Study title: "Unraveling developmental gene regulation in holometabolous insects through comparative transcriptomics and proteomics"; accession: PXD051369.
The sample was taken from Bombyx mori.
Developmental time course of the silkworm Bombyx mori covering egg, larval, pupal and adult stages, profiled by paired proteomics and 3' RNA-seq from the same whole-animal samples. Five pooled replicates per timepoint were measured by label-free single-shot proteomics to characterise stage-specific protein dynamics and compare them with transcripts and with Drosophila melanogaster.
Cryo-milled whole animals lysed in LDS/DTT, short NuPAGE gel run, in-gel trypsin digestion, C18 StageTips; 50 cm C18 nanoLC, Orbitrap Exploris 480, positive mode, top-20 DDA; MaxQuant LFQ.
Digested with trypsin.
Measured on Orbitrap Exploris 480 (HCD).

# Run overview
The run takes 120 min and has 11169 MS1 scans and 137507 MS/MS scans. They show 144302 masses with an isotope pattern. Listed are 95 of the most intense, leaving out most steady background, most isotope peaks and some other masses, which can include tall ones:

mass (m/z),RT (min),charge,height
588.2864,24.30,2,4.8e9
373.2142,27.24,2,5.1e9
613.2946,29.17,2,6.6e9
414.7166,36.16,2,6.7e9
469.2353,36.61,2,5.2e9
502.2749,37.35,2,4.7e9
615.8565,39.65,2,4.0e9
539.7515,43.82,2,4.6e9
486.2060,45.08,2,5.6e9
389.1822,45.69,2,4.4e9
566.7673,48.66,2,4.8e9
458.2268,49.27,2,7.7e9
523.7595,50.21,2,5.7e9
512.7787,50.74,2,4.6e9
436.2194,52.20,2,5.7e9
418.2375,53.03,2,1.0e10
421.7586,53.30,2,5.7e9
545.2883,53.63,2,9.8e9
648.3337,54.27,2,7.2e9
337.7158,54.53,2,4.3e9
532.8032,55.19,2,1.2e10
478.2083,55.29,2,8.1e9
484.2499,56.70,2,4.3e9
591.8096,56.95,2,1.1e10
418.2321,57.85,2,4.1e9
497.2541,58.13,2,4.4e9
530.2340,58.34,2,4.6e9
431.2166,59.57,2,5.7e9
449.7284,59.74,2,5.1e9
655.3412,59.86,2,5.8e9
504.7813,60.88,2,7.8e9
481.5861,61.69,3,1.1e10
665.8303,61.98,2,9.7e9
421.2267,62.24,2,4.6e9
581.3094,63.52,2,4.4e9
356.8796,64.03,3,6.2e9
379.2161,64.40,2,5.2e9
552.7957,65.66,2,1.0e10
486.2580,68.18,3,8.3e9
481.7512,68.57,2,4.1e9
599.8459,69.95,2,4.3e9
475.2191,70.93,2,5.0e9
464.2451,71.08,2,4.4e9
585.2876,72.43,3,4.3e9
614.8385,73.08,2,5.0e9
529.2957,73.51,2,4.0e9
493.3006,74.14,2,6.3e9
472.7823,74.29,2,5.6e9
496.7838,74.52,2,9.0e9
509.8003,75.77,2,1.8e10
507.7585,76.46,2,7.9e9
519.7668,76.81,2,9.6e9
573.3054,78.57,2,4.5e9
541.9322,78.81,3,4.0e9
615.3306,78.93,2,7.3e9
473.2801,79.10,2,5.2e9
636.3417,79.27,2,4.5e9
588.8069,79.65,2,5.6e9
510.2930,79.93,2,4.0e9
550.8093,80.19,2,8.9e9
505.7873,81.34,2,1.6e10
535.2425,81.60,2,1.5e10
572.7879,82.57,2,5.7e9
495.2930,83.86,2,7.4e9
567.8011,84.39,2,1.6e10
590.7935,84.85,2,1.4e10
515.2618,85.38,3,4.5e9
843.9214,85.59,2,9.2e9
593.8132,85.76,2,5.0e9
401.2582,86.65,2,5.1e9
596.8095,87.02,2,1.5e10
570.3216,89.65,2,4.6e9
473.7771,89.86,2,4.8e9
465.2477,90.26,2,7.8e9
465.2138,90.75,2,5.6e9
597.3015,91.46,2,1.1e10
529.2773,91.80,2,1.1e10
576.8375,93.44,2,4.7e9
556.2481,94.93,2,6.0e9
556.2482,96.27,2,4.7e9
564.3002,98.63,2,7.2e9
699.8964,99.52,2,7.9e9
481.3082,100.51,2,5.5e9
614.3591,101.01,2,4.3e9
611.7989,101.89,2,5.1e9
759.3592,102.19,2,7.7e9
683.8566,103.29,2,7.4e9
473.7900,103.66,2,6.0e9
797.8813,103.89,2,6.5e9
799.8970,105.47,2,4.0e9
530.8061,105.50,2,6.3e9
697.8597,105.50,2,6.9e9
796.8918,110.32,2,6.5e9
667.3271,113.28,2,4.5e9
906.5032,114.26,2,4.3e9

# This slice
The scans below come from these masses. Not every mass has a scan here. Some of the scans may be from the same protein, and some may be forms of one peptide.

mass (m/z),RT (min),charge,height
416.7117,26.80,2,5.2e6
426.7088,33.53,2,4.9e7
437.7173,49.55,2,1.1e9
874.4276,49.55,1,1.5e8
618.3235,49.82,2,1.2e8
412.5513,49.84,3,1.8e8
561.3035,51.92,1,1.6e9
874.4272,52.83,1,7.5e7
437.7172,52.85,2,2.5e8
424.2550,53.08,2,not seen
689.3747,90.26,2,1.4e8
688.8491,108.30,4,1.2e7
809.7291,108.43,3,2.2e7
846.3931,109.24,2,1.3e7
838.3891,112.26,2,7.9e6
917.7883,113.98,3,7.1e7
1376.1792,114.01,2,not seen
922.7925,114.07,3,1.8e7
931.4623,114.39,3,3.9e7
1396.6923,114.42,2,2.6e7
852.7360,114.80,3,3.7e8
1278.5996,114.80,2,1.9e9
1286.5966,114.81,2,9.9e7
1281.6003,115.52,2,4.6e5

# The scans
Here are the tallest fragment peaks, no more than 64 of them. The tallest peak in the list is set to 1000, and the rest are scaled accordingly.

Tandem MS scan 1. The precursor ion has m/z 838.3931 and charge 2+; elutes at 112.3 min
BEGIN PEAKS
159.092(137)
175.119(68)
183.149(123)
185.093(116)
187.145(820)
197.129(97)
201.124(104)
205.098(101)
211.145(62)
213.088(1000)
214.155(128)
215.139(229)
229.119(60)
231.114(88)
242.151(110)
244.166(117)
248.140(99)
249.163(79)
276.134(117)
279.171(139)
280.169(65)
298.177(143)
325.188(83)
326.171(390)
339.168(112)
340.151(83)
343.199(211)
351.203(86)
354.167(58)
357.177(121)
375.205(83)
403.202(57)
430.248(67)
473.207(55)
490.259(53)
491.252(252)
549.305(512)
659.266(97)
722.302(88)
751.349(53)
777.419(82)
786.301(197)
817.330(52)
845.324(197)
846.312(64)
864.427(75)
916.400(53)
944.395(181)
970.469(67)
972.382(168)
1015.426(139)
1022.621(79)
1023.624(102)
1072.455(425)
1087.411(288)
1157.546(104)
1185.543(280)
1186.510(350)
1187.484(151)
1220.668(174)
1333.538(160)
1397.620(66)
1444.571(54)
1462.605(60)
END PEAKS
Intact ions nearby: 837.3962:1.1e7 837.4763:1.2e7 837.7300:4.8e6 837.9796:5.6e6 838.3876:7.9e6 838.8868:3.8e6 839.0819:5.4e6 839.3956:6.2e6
Top candidate: MAFGHDGEVAGLPDIF [90%]
From: Low molecular mass lipoprotein 4 (LP4, Q00801)
Annotated peaks:
y2: 279.171
y4: 491.252
b6: 659.266
b8: 845.324
b9: 944.395
b10: 1015.426
b11: 1072.455
b12: 1185.543
b14: 1397.620
a8: 817.330
a9: 916.400
a12: 1157.546

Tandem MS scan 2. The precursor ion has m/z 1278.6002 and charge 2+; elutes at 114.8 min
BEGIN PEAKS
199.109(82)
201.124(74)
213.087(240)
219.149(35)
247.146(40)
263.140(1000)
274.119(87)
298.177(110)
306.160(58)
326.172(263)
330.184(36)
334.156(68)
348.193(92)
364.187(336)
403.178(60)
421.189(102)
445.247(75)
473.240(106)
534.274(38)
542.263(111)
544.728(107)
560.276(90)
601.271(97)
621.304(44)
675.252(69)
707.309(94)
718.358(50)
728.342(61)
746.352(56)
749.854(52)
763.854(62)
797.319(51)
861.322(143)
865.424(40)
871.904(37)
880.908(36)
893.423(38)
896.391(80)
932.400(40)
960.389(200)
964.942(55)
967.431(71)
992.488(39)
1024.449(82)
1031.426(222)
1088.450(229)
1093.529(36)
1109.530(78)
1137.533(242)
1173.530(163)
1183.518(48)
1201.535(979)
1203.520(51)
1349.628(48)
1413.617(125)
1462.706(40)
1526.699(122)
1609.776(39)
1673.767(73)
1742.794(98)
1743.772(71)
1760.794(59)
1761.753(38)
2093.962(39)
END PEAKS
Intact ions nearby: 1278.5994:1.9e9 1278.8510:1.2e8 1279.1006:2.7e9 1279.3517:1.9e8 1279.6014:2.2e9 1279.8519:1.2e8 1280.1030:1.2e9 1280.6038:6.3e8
Top candidate: M[Oxidation]AFGHDGEVAGLPDIFSWFVTPF [99%]
From: Low molecular mass lipoprotein 4 (LP4, Q00801)
Annotated peaks:
y2: 263.140
y3: 364.187
b6: 675.252
b8: 861.322
b9: 960.389
b10: 1031.426
b11: 1088.450
b11++: 544.728
b12: 1201.535
b12++: 601.271
b14: 1413.617
b14++: 707.309
b15: 1526.699
b15++: 763.854
b16: 1673.767
b17: 1760.794
b17++: 880.908
b19: 2093.962
y4-H2O: 445.247
y7-H2O: 865.424
b8-CH4SO: 797.319
b9-CH4SO: 896.391
b10-CH4SO: 967.431
b11-CH4SO: 1024.449
b12-CH4SO: 1137.533
b12-H2O: 1183.518
b15-CH4SO: 1462.706
b16-CH4SO: 1609.776
b17-H2O: 1742.794
b17-H2O++: 871.904
b18-H2O++: 964.942
a9: 932.400
internal TP: 199.109
internal VT: 201.124
internal PD: 213.087
internal FV-CO: 219.149
internal FV: 247.146
internal SW: 274.119
internal VTP: 298.177
internal WF-CO: 306.160
internal LPD: 326.172
internal IFS-H2O: 330.184
internal WF: 334.156
internal IFS: 348.193
internal FSW-H2O: 403.178
internal FSW: 421.189
internal PDIF: 473.240
internal IFSW: 534.274
internal PDIFS: 560.276
internal PDIFSW: 746.352

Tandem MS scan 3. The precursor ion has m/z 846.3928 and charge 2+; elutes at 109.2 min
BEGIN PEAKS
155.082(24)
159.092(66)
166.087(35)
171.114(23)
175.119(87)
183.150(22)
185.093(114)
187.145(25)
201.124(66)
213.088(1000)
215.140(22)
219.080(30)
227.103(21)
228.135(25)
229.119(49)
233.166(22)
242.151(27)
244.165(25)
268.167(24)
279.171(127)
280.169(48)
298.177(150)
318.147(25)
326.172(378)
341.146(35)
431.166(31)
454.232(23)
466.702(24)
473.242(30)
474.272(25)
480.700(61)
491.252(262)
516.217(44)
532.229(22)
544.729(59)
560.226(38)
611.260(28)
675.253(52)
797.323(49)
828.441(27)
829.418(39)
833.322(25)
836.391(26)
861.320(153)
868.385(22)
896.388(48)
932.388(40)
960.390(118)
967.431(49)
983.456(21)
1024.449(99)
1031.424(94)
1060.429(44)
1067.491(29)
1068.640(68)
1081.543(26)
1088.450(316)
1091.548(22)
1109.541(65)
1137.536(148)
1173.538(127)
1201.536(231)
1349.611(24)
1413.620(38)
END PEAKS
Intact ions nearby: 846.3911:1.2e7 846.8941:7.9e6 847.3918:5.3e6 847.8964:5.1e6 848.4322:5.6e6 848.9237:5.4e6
Against scan 1, the neutral mass is about 16.00 Da heavier. Shared peaks include that scan's y2 and y4. Moved by the same mass: scan 1's b6 to 675.253, b8 to 861.320, b9 to 960.390, b10 to 1031.424, b11 to 1088.450.
Top candidate: M[Oxidation]AFGHDGEVAGLPDIF [98%]
From: Low molecular mass lipoprotein 4 (LP4, Q00801)
Annotated peaks:
y1: 166.087
y2: 279.171
y4: 491.252
b2: 219.080
b5: 560.226
b6: 675.253
b8: 861.320
b8++: 431.166
b9: 960.390
b9++: 480.700
b10: 1031.424
b10++: 516.217
b11: 1088.450
b11++: 544.729
b12: 1201.536
b14: 1413.620
y4-H2O: 473.242
b2-CH4SO: 155.082
b6-CH4SO: 611.260
b8-CH4SO: 797.323
b9-CH4SO: 896.388
b10-CH4SO: 967.431
b11-CH4SO: 1024.449
b12-CH4SO: 1137.536
b14-CH4SO: 1349.611
a12: 1173.538
internal VAG: 228.135
internal AGL: 242.151
internal GLP: 268.167
internal LPD: 326.172

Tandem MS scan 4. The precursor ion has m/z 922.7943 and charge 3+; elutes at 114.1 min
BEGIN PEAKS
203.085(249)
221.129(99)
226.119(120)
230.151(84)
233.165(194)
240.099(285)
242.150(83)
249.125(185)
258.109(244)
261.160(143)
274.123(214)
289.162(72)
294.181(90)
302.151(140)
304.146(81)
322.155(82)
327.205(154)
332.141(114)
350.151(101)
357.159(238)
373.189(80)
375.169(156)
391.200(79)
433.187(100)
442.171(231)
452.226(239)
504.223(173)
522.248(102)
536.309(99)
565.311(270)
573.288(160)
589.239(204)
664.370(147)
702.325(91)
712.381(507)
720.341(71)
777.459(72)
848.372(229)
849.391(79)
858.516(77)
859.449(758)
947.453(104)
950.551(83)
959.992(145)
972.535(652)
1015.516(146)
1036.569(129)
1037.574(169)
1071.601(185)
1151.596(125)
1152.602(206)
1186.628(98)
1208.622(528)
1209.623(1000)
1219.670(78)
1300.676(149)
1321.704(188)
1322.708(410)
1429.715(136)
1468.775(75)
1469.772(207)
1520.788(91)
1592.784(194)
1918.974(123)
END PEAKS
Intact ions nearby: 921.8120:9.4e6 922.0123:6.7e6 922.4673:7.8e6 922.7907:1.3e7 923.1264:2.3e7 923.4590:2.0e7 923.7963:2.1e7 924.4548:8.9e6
Top candidate: EQW[Oxidation]FLQPTKYENDVLFFIYNR [75%]; alternatively anything else [25%]
From: Low molecular mass lipoprotein 4 (LP4, Q00801) (or a close relative), if the peptide is right
Annotated peaks:
y2: 289.162
y3: 452.226
y4: 565.311
y5: 712.381
y6: 859.449
y7: 972.535
y8: 1071.601
y8++: 536.309
y9: 1186.628
y10: 1300.676
y11: 1429.715
y12: 1592.784
y15: 1918.974
y15++: 959.992
b2: 258.109
b5: 720.341
y16-NH3++: 1015.516
b2-H2O: 240.099
b3-H2O: 442.171
b4-H2O: 589.239
b5-H2O: 702.325
internal QP: 226.119
internal TK: 230.151
internal FL-CO: 233.165
internal LQ: 242.150
internal FL: 261.160
internal W[Oxidation]F-CO: 322.155
internal PTK: 327.205
internal W[Oxidation]F: 350.151
internal IYN: 391.200

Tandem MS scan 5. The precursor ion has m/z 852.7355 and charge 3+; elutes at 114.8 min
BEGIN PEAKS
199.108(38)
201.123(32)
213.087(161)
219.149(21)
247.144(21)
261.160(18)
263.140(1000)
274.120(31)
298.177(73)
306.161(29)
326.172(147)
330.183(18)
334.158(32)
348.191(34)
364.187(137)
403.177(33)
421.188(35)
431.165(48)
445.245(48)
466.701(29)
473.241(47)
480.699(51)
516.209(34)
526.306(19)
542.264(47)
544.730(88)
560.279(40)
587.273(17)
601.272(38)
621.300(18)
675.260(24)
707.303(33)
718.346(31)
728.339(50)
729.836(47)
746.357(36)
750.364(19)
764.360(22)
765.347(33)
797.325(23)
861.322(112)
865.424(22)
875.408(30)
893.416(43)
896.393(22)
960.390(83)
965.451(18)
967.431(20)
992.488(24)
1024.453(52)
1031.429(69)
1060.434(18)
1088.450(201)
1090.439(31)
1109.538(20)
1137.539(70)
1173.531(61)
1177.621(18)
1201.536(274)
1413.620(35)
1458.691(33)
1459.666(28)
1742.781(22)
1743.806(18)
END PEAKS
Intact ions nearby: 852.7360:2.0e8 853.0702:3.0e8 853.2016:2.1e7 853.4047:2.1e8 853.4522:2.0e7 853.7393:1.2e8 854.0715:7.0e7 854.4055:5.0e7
Same neutral mass as scan 2, in a different charge state and at about the same time. Shared peaks include scan 2's b10, b11, b11++, b12, b12++, b14, y2 and y3.
Top candidate: M[Oxidation]AFGHDGEVAGLPDIFSWFVTPF [90%]
From: Low molecular mass lipoprotein 4 (LP4, Q00801)
Annotated peaks:
y2: 263.140
y3: 364.187
b6: 675.260
b8: 861.322
b8++: 431.165
b9: 960.390
b9++: 480.699
b10: 1031.429
b11: 1088.450
b11++: 544.730
b12: 1201.536
b12++: 601.272
b14: 1413.620
y4-H2O: 445.245
y7-H2O: 865.424
b8-CH4SO: 797.325
b9-CH4SO: 896.393
b10-CH4SO: 967.431
b11-CH4SO: 1024.453
b12-CH4SO: 1137.539
b17-H2O: 1742.781
internal TP: 199.108
internal VT: 201.123
internal PD: 213.087
internal FV-CO: 219.149
internal FV: 247.144
internal IF: 261.160
internal SW: 274.120
internal VTP: 298.177
internal WF-CO: 306.161
internal LPD: 326.172
internal IFS-H2O: 330.183
internal WF: 334.158
internal IFS: 348.191
internal FSW-H2O: 403.177
internal FSW: 421.188
internal PDIF: 473.241
internal PDIFSW: 746.357

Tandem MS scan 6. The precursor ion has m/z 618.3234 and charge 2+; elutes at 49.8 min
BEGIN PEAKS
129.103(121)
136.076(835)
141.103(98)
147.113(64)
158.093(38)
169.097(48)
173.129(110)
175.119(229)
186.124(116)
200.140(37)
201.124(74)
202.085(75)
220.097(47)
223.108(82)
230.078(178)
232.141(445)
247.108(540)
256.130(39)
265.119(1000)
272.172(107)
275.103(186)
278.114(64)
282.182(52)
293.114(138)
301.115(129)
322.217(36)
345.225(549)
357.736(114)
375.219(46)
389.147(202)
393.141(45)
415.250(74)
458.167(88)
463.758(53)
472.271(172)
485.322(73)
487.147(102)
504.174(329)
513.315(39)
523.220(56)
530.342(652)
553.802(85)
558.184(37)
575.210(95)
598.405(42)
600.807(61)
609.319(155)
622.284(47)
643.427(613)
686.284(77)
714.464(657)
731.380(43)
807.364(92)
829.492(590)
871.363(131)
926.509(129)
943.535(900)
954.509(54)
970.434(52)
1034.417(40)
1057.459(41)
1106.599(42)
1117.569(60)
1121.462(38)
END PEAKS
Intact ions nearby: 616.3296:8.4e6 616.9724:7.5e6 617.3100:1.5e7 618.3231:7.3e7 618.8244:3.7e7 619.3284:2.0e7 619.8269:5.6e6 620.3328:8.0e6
Top candidate: EYNDALK[Carbamidomethyl]LGR [90%]
From: Low molecular mass lipoprotein 4 (LP4, Q00801)
Annotated peaks:
y1: 175.119
y2: 232.141
y3: 345.225
y4: 530.342
y5: 643.427
y5++: 322.217
y6: 714.464
y6++: 357.736
y7: 829.492
y7++: 415.250
y8: 943.535
y8++: 472.271
y9: 1106.599
y9++: 553.802
b2: 293.114
y1-NH3: 158.093
y4-NH3: 513.315
y8-NH3: 926.509
y8-NH3++: 463.758
b2-H2O: 275.103
b3-H2O: 389.147
b4-H2O: 504.174
b5-H2O: 575.210
a2: 265.119
prec-H2O++: 609.319
internal ND: 230.078
internal YN: 278.114
internal NDA: 301.115
internal YND: 393.141
imm(Y): 136.076

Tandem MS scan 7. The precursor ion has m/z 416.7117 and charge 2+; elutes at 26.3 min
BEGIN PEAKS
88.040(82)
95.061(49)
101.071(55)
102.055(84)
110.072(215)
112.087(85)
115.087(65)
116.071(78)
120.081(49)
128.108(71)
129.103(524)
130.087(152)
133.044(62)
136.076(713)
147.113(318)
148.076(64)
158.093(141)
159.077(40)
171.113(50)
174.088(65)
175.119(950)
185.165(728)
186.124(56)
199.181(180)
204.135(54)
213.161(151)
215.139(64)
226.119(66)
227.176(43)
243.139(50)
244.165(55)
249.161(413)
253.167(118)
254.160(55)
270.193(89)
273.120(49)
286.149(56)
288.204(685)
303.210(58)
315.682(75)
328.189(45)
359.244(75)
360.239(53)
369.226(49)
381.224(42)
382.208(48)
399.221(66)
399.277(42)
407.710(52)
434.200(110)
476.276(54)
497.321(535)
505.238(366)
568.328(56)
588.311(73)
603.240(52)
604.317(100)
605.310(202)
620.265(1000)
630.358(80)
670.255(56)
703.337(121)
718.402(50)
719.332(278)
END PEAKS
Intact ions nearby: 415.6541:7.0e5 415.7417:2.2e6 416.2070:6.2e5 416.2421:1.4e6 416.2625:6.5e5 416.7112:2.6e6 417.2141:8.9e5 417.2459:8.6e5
Top candidate: IVDASGDR [99%]
From: Low molecular mass lipoprotein 4 (LP4, Q00801) (or a close relative)
Annotated peaks:
y1: 175.119
y4: 434.200
y5: 505.238
y6: 620.265
y7: 719.332
b2: 213.161
b3: 328.189
b4: 399.221
y1-NH3: 158.093
y2-NH3: 273.120
y6-NH3: 603.240
a2: 185.165
prec-H2O++: 407.710
imm(D): 88.040
imm(R-NH3): 112.087

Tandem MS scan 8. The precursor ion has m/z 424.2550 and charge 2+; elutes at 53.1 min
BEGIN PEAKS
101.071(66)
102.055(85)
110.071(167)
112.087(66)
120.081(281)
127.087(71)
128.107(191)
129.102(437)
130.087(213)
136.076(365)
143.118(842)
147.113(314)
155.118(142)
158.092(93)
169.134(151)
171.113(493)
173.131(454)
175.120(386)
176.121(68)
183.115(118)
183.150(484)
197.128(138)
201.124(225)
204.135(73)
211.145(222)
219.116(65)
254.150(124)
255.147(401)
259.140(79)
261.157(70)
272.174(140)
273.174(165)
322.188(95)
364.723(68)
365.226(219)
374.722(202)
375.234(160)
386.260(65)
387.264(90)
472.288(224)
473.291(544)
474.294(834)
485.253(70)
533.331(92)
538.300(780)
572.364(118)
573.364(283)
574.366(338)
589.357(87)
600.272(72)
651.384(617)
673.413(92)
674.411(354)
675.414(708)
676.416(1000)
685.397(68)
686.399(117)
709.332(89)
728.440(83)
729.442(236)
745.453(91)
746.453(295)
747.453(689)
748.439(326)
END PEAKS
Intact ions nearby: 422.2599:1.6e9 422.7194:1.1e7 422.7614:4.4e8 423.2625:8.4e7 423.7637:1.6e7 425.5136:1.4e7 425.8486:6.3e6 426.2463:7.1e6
Top candidate: VPLYVTR [90%]
From: Uncharacterized protein (A0A8R2C8R6)
Annotated peaks:
y1: 175.120
y3: 375.234
y4: 538.300
y5: 651.384
y6: 748.439
y6++: 374.722
b2: 197.128
y1-NH3: 158.092
y2-NH3: 259.140
a2: 169.134
imm(R-NH3): 112.087
imm(Y): 136.076
y1 13C: 176.121

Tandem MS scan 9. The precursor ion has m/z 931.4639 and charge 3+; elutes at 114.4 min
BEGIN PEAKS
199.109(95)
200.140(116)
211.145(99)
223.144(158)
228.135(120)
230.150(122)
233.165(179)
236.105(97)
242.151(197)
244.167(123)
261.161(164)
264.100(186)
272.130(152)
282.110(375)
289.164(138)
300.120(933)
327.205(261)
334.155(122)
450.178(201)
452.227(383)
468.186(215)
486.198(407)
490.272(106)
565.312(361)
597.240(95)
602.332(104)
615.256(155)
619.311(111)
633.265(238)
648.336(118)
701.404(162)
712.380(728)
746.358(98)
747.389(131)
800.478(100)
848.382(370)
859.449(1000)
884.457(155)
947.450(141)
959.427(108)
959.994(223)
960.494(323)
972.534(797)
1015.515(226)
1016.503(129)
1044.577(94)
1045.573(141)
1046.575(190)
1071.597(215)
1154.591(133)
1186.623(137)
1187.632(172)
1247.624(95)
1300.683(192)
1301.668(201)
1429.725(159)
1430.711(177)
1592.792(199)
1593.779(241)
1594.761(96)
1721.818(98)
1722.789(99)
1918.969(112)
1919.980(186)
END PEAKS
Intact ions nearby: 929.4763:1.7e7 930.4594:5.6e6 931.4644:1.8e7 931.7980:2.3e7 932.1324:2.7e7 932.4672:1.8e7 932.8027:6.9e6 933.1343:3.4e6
Top candidate: [Acetyl]-EQWFLQPTKYENDVLFFIYNR [85%]; alternatively anything else [15%]
From: Low molecular mass lipoprotein 4 (LP4, Q00801) (or a close relative)
Annotated peaks:
y2: 289.164
y3: 452.227
y4: 565.312
y5: 712.380
y6: 859.449
y7: 972.534
y8: 1071.597
y9: 1186.623
y10: 1300.683
y11: 1429.725
y12: 1592.792
y15: 1918.969
y15++: 959.994
b2: 300.120
b3: 486.198
b4: 633.265
b5: 746.358
y16-NH3++: 1015.515
b2-H2O: 282.110
b3-H2O: 468.186
b4-H2O: 615.256
internal PT: 199.109
internal TK: 230.150
internal FL-CO: 233.165
internal LQ: 242.151
internal FL: 261.161
internal PTK: 327.205
internal WF: 334.155
internal PTKY: 490.272
internal PTKYE: 619.311
y15++ 13C: 960.494
y9 13C: 1187.632
y15 13C: 1919.980

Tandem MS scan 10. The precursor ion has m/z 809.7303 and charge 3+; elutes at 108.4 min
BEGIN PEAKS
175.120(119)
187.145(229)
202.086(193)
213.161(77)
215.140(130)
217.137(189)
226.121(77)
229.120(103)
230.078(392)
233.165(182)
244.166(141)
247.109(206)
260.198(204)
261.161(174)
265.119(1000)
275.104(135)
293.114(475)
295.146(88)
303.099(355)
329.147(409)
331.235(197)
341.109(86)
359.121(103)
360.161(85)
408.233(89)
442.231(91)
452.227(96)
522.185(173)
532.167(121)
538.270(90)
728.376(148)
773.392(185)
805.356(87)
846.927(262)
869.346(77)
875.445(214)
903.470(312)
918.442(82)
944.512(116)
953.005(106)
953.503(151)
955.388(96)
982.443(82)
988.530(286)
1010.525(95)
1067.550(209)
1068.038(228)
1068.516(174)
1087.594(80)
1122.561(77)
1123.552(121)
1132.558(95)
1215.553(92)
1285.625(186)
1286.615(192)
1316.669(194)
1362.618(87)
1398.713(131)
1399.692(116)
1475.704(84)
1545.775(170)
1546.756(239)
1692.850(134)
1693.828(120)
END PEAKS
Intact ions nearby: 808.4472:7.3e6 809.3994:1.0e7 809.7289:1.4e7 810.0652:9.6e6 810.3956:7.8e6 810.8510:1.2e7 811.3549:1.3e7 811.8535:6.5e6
Top candidate: YENDVLFFIYNREYNDALK via the M+1 peak [99%]
From: Low molecular mass lipoprotein 4 (LP4, Q00801)
Annotated peaks:
y2: 260.198
y3: 331.235
y9: 1122.561
y10: 1285.625
y11: 1398.713
y12: 1545.775
y12++: 773.392
y13: 1692.850
y13++: 846.927
y14++: 903.470
y15++: 953.005
y16++: 1010.525
y17++: 1067.550
b2: 293.114
b4: 522.185
b2-H2O: 275.104
b9-H2O: 1123.552
b10-H2O: 1286.615
b15-NH3++: 982.443
a2: 265.119
internal VL: 213.161
internal ND: 230.078
internal LF-CO: 233.165
internal LF: 261.161
internal FF: 295.146
internal NDV: 329.147
internal END-H2O: 341.109
internal END: 359.121
internal LFF: 408.233
internal NDVL: 442.231
internal FIYN: 538.270
y15++ 13C: 953.503

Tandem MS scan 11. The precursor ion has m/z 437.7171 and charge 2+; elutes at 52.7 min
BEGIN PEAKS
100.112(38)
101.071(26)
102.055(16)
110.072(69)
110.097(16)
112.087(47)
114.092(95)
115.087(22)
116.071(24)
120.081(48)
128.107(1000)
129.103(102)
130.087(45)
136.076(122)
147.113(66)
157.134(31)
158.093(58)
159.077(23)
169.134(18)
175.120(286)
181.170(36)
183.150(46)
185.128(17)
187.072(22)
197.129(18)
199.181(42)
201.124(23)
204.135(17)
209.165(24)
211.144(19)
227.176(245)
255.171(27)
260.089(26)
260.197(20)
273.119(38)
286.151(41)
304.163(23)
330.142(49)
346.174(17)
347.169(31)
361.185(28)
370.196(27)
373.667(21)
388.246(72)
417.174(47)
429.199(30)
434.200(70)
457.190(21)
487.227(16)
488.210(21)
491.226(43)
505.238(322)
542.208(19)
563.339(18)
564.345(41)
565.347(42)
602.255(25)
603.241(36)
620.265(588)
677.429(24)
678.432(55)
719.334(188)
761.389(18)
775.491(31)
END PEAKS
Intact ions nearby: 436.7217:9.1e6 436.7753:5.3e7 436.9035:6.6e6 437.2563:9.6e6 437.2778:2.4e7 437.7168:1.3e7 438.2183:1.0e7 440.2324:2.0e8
Against scan 7, this peptide measures about 42.01 Da heavier. Shared peaks include that scan's y1, y4, y5, y6 and y7. Shifted by that mass: that scan's b2 to 255.171, b3 to 370.196.
Top candidate: [Acetyl]-IVDASGDR [85%]; alternatively anything else [15%]
From: Low molecular mass lipoprotein 4 (LP4, Q00801) (or a close relative)
Annotated peaks:
y1: 175.120
y3: 347.169
y4: 434.200
y5: 505.238
y6: 620.265
y7: 719.334
b2: 255.171
b3: 370.196
y1-NH3: 158.093
y2-NH3: 273.119
y3-NH3: 330.142
y4-NH3: 417.174
y5-H2O: 487.227
y5-NH3: 488.210
y6-H2O: 602.255
y6-NH3: 603.241
a1: 128.107
a2: 227.176
internal AS: 159.077
internal DA: 187.072
internal SGD: 260.089
imm(R-NH3): 112.087

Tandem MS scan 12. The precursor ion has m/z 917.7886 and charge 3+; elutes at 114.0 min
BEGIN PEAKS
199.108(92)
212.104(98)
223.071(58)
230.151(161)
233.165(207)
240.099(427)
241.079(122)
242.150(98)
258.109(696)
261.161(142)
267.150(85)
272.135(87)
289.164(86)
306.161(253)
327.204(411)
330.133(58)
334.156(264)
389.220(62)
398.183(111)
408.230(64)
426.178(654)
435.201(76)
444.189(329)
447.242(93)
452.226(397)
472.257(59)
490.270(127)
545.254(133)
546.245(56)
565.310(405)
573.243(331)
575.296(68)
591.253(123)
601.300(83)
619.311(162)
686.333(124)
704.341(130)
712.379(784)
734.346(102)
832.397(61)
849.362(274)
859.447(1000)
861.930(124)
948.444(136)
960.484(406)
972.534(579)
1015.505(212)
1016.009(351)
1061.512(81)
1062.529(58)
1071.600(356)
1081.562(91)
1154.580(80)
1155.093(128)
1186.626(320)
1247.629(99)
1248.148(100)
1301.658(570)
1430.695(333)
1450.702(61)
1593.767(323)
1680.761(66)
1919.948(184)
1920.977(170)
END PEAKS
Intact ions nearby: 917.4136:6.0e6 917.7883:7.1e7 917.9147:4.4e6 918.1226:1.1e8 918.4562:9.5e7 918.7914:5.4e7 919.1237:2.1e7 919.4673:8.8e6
Against scan 9, this peptide measures about 41.03 Da lighter. Shared peaks include that scan's y2, y3, y4, y5, y6, y7, y8 and y9.
Top candidate: EQWFLQPTKYEN[Deamidated]DVLFFIYNR [99%]
From: Low molecular mass lipoprotein 4 (LP4, Q00801) (or a close relative)
Annotated peaks:
y2: 289.164
y3: 452.226
y4: 565.310
y5: 712.379
y6: 859.447
y7: 972.534
y8: 1071.600
y9: 1186.626
y10: 1301.658
y11: 1430.695
y12: 1593.767
y15: 1919.948
y15++: 960.484
y18++: 1154.580
y19++: 1247.629
b2: 258.109
b3: 444.189
b4: 591.253
b5: 704.341
b6: 832.397
b11: 1450.702
b13: 1680.761
y2-NH3: 272.135
y3-NH3: 435.201
y16-H2O++: 1015.505
b2-H2O: 240.099
b2-NH3: 241.079
b3-H2O: 426.178
b4-H2O: 573.243
b5-H2O: 686.333
internal PT: 199.108
internal TK: 230.151
internal FL-CO: 233.165
internal LQ: 242.150
internal FL: 261.161
internal WF-CO: 306.161
internal PTK: 327.204
internal N[Deamidated]DV: 330.133
internal WF: 334.156
internal FLQ: 389.220
internal LFF: 408.230
internal WFL: 447.242
internal PTKY: 490.270
internal QWFL: 575.296
internal PTKYE: 619.311
y16-H2O++ 13C: 1016.009

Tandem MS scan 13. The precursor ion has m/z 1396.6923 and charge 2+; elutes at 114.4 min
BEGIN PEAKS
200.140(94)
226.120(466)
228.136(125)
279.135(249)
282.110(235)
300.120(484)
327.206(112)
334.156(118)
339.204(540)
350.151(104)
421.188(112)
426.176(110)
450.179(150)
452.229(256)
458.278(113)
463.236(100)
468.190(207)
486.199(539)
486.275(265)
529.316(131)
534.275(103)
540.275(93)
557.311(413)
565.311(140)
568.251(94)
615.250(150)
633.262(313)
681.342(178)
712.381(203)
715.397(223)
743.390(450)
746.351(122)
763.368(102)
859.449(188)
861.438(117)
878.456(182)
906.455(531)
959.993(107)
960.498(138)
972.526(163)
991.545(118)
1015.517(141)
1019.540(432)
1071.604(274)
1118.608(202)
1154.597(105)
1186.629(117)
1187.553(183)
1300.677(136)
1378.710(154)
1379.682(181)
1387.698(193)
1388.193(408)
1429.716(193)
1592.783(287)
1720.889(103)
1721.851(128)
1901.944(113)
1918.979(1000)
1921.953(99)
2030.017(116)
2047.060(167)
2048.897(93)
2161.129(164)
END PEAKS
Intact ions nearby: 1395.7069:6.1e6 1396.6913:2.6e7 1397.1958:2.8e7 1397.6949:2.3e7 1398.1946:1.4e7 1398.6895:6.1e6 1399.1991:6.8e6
The same neutral mass as scan 9, at another charge and at about the same time. Shared peaks include scan 9's y7, y8, y9, y10, y11, y12, y15 and y15++.
Top candidate: [Acetyl]-EQWFLQPTKYENDVLFFIYNR [85%]; alternatively anything else [15%]
From: Low molecular mass lipoprotein 4 (LP4, Q00801) (or a close relative)
Annotated peaks:
y3: 452.229
y4: 565.311
y5: 712.381
y6: 859.449
y7: 972.526
y8: 1071.604
y9: 1186.629
y10: 1300.677
y11: 1429.716
y12: 1592.783
y13: 1720.889
y15: 1918.979
y15++: 959.993
b2: 300.120
b3: 486.199
b5: 746.351
y15-NH3: 1901.944
y16-NH3: 2030.017
y16-NH3++: 1015.517
b2-H2O: 282.110
b3-H2O: 468.190
prec-H2O++: 1387.698
prec-NH3++: 1388.193
internal QP: 226.120
internal PTK: 327.206
internal WF: 334.156
internal LQP: 339.204
internal FLQP: 486.275
y15++ 13C: 960.498

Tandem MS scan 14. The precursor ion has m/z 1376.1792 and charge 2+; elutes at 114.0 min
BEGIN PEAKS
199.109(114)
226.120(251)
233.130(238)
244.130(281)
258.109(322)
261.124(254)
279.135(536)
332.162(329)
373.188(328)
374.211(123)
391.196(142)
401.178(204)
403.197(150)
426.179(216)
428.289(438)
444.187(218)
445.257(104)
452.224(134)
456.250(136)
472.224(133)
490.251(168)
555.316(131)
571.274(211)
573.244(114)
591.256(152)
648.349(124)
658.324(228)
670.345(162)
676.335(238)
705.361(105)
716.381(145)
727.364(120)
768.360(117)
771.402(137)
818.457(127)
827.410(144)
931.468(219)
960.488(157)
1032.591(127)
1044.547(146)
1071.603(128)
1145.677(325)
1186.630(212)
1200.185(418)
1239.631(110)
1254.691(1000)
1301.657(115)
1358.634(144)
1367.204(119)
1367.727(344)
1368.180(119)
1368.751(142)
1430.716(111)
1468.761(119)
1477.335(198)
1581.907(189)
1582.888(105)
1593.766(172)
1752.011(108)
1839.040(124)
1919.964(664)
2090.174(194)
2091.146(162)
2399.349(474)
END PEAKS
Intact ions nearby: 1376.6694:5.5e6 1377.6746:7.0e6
Same neutral mass as scan 12, in a different charge state and at about the same time. Shared peaks include that scan's y3, y8, y9, y10, y11, y12, y15 and y15++.
Top candidate: EQWFLQPTKYEN[Deamidated]DVLFFIYNR [99%]
From: Low molecular mass lipoprotein 4 (LP4, Q00801) (or a close relative)
Annotated peaks:
y3: 452.224
y8: 1071.603
y9: 1186.630
y10: 1301.657
y11: 1430.716
y12: 1593.766
y15: 1919.964
y15++: 960.488
b2: 258.109
b3: 444.187
b4: 591.256
b3-H2O: 426.179
b4-H2O: 573.244
internal IYN: 391.196

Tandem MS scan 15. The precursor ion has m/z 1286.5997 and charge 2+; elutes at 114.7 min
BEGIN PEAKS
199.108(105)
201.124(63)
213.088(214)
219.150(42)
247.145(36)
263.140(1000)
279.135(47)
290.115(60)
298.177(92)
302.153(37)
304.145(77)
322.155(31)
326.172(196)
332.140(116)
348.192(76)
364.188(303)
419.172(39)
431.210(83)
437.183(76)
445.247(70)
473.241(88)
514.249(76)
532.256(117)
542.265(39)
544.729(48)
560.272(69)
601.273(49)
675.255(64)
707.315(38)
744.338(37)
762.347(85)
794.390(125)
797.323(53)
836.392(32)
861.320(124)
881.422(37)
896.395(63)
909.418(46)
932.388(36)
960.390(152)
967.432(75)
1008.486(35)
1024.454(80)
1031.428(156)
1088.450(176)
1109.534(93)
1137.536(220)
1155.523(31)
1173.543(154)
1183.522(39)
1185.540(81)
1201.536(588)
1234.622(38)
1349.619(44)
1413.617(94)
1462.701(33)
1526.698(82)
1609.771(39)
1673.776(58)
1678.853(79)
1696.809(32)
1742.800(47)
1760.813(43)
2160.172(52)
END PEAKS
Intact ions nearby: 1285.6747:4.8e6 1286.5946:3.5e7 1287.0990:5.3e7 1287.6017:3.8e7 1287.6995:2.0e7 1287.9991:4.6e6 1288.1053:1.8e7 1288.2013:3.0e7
Against scan 2, this peptide measures about 16.00 Da heavier. Shared peaks include that scan's b12++, b14, b14++, b15, b16, b17, y2 and y3.
Top candidate: M[Oxidation]AFGHDGEVAGLPDIFSW[Oxidation]FVTPF [65%]; alternatively MAFGH[Oxidation]DGEVAGLPDIFSW[Oxidation]FVTPF [10%]; alternatively anything else [25%]
The fragments leave the site open.
From: Low molecular mass lipoprotein 4 (LP4, Q00801), if the peptide is right
Annotated peaks (best match):
y2: 263.140
y3: 364.188
b6: 675.255
b8: 861.320
b9: 960.390
b10: 1031.428
b11: 1088.450
b11++: 544.729
b12: 1201.536
b12++: 601.273
b14: 1413.617
b14++: 707.315
b15: 1526.698
b16: 1673.776
b17: 1760.813
y4-H2O: 445.247
y6-H2O: 794.390
y7-H2O: 881.422
b3-CH4SO: 302.153
b8-CH4SO: 797.323
b9-CH4SO: 896.395
b10-CH4SO: 967.432
b11-CH4SO: 1024.454
b12-CH4SO: 1137.536
b12-H2O: 1183.522
b14-CH4SO: 1349.619
b15-CH4SO: 1462.701
b16-CH4SO: 1609.771
b17-CH4SO: 1696.809
b17-H2O: 1742.800
a12: 1173.543
internal TP: 199.108
internal VT: 201.124
internal PD: 213.088
internal FV-CO: 219.150
internal FV: 247.145
internal SW[Oxidation]: 290.115
internal VTP: 298.177
internal LPD: 326.172
internal IFS: 348.192
internal FSW[Oxidation]-H2O: 419.172
internal FSW[Oxidation]: 437.183
internal PDIF: 473.241
internal PDIFS: 560.272
internal PDIFSW[Oxidation]: 762.347

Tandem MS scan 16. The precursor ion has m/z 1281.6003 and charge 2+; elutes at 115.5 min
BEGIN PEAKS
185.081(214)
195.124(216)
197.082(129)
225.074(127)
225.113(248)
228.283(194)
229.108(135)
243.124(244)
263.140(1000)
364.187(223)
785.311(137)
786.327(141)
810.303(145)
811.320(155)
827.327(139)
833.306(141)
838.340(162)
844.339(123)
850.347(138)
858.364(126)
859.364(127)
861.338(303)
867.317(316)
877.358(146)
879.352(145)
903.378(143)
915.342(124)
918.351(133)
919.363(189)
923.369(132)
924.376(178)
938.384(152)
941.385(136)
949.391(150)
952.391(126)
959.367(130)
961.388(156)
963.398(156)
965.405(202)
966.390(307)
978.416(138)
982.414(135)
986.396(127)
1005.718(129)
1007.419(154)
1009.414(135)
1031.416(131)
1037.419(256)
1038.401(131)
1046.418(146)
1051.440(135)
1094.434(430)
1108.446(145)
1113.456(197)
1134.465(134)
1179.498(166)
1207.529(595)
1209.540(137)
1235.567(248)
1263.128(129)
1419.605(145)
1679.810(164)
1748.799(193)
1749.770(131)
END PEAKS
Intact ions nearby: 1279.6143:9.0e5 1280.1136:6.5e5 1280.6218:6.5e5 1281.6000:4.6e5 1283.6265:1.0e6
Top candidate: MAFGHDGEVAGLPDIFSWFVTPF, carrying a sodium ion in place of a proton (+21.982 Da) at an undetermined site [40%]; alternatively anything else [60%]
From: Low molecular mass lipoprotein 4 (LP4, Q00801), if the peptide is right
Annotated peaks:
y2: 263.140
y3: 364.187
b8: 867.317
b9: 966.390
b10: 1037.419
b11: 1094.434
b12: 1207.529
b14: 1419.605
b17-H2O: 1748.799
a9: 938.384

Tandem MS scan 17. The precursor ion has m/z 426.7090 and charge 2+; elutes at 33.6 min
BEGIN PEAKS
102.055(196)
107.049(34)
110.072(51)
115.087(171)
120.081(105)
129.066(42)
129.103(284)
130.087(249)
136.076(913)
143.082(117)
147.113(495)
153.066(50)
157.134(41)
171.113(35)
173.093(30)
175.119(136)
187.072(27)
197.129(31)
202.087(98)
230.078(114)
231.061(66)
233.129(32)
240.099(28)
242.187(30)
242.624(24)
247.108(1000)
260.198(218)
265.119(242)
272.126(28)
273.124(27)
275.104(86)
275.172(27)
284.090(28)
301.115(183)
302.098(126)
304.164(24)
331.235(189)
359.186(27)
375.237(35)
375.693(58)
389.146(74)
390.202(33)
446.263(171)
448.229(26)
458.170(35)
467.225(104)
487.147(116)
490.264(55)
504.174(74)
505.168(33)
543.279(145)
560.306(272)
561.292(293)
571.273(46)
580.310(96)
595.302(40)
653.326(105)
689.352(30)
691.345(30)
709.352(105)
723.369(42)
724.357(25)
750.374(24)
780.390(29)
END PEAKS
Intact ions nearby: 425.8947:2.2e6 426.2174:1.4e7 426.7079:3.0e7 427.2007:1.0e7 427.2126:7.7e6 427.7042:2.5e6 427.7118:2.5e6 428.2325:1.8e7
Compared with scan 6, the neutral mass is about 383.23 Da lighter. Shifted by that mass: scan 6's y4 to 147.113 (y1 here), y5 to 260.198 (y2 here), y6 to 331.235 (y3 here), y7 to 446.263 (y4 here), y8 to 560.306 (y5 here).
Top candidate: EYNDALK [99%]
From: Low molecular mass lipoprotein 4 (LP4, Q00801)
Annotated peaks:
y1: 147.113
y2: 260.198
y3: 331.235
y4: 446.263
y5: 560.306
y6: 723.369
y1-H2O: 129.103
y1-NH3: 130.087
y2-H2O: 242.187
y5-NH3: 543.279
b2-H2O: 275.104
b3-H2O: 389.146
b4-H2O: 504.174
a1: 102.055
a2: 265.119
internal DA: 187.072
internal ND: 230.078
internal NDA: 301.115
imm(Y): 136.076

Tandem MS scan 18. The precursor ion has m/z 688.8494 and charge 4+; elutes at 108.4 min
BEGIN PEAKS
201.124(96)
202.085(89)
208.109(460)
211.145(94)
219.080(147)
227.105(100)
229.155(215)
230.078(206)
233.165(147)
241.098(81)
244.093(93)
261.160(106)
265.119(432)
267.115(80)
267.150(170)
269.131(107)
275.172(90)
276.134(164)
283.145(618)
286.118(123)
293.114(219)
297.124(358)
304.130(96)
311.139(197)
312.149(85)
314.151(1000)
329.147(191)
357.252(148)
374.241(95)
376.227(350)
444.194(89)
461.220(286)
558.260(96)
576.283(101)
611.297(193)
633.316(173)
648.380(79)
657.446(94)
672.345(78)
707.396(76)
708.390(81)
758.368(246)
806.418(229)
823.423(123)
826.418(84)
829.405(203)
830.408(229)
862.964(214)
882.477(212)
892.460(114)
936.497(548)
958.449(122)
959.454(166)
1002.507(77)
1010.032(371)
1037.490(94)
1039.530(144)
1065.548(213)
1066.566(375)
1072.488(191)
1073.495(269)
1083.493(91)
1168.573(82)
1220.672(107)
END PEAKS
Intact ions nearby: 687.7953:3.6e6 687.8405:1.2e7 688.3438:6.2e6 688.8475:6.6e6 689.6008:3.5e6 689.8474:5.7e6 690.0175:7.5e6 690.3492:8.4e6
Top candidate: YENDVLFFIYNREYNDALKLGR [90%]
From: Low molecular mass lipoprotein 4 (LP4, Q00801)
Annotated peaks:
y6: 657.446
y13++: 806.418
y14++: 862.964
y15++: 936.497
y16++: 1010.032
y17++: 1066.566
b2: 293.114
a2: 265.119
internal NDV: 329.147
Another precursor seems to contribute: DMPIATM[Oxidation]APGALSFYQPLK (3+, m/z 689.68): y3 357.252, y5 648.380, y7 882.477, b11 1072.488, y11 1220.672

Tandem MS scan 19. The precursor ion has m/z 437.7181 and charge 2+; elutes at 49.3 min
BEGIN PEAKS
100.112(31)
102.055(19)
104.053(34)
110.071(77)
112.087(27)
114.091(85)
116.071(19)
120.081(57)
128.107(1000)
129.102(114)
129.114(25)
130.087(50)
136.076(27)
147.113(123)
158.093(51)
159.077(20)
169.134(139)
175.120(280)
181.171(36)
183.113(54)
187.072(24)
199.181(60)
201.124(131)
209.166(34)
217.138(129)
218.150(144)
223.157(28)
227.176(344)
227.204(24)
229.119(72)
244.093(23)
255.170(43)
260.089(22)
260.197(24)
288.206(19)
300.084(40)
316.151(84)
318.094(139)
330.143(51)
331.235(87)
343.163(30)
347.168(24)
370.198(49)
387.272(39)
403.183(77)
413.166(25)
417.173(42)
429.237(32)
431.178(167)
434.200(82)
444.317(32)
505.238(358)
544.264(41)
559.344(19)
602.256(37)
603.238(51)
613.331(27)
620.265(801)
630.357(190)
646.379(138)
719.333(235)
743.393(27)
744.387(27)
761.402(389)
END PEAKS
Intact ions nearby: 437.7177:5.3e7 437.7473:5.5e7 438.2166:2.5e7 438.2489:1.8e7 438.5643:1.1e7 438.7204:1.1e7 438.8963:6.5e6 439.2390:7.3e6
The same precursor as scan 11, but 3 min earlier. Recurring here: scan 11's b2, b3, y1, y3, y4, y5, y6 and y7.
Top candidate: [Acetyl]-IVDASGDR [85%]; alternatively anything else [15%]
From: Low molecular mass lipoprotein 4 (LP4, Q00801) (or a close relative)
Annotated peaks:
y1: 175.120
y3: 347.168
y4: 434.200
y5: 505.238
y6: 620.265
y7: 719.333
b2: 255.170
b3: 370.198
y1-NH3: 158.093
y3-NH3: 330.143
y4-NH3: 417.173
y6-H2O: 602.256
y6-NH3: 603.238
a1: 128.107
a2: 227.176
internal AS: 159.077
internal DA: 187.072
internal SGD: 260.089
imm(R-NH3): 112.087
imm(R): 129.114

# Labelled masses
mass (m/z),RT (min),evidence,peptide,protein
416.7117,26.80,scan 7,IVDASGDR,LP4 (or a close relative)
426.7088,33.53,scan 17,EYNDALK,LP4
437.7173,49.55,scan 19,[Acetyl]-IVDASGDR,LP4 (or a close relative)
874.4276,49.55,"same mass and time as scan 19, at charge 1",[Acetyl]-IVDASGDR,LP4 (or a close relative)
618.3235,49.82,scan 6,EYNDALK[Carbamidomethyl]LGR,LP4
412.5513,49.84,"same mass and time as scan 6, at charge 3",EYNDALK[Carbamidomethyl]LGR,LP4
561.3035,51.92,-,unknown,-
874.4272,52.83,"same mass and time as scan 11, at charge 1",[Acetyl]-IVDASGDR,LP4 (or a close relative)
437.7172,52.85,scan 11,[Acetyl]-IVDASGDR,LP4 (or a close relative)
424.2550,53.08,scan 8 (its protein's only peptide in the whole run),VPLYVTR,Uncharacterized protein (A0A8R2C8R6) (rests on one peptide)
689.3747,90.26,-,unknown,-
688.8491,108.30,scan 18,YENDVLFFIYNREYNDALKLGR,LP4
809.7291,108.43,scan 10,YENDVLFFIYNREYNDALK via the M+1 peak,LP4
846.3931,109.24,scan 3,M[Oxidation]AFGHDGEVAGLPDIF,LP4
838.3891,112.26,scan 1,MAFGHDGEVAGLPDIF,LP4
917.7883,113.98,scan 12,EQWFLQPTKYEN[Deamidated]DVLFFIYNR,LP4 (or a close relative)
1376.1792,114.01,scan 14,EQWFLQPTKYEN[Deamidated]DVLFFIYNR,LP4 (or a close relative)
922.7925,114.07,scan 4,EQW[Oxidation]FLQPTKYENDVLFFIYNR (uncertain),"LP4 (or a close relative), if the peptide is right"
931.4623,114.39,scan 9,[Acetyl]-EQWFLQPTKYENDVLFFIYNR,LP4 (or a close relative)
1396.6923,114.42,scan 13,[Acetyl]-EQWFLQPTKYENDVLFFIYNR,LP4 (or a close relative)
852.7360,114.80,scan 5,M[Oxidation]AFGHDGEVAGLPDIFSWFVTPF,LP4
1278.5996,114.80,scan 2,M[Oxidation]AFGHDGEVAGLPDIFSWFVTPF,LP4
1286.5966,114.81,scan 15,M[Oxidation]AFGHDGEVAGLPDIFSW[Oxidation]FVTPF (uncertain),"LP4, if the peptide is right"
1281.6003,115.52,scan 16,"MAFGHDGEVAGLPDIFSWFVTPF, carrying a sodium ion in place of a proton (+21.982 Da) at an undetermined site (only a guess)","LP4, if the peptide is right"

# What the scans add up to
- Scans 1, 2, 3, 5, 6, 7, 9, 10, 11, 12, 13, 14, 17, 18 and 19: 8 peptides of Low molecular mass lipoprotein 4 (LP4, Q00801). These scans cover residues 202-263 of its 263 residues. 2 of the peptides could also come from a close relative. Scans 4, 15 and 16 may belong here too.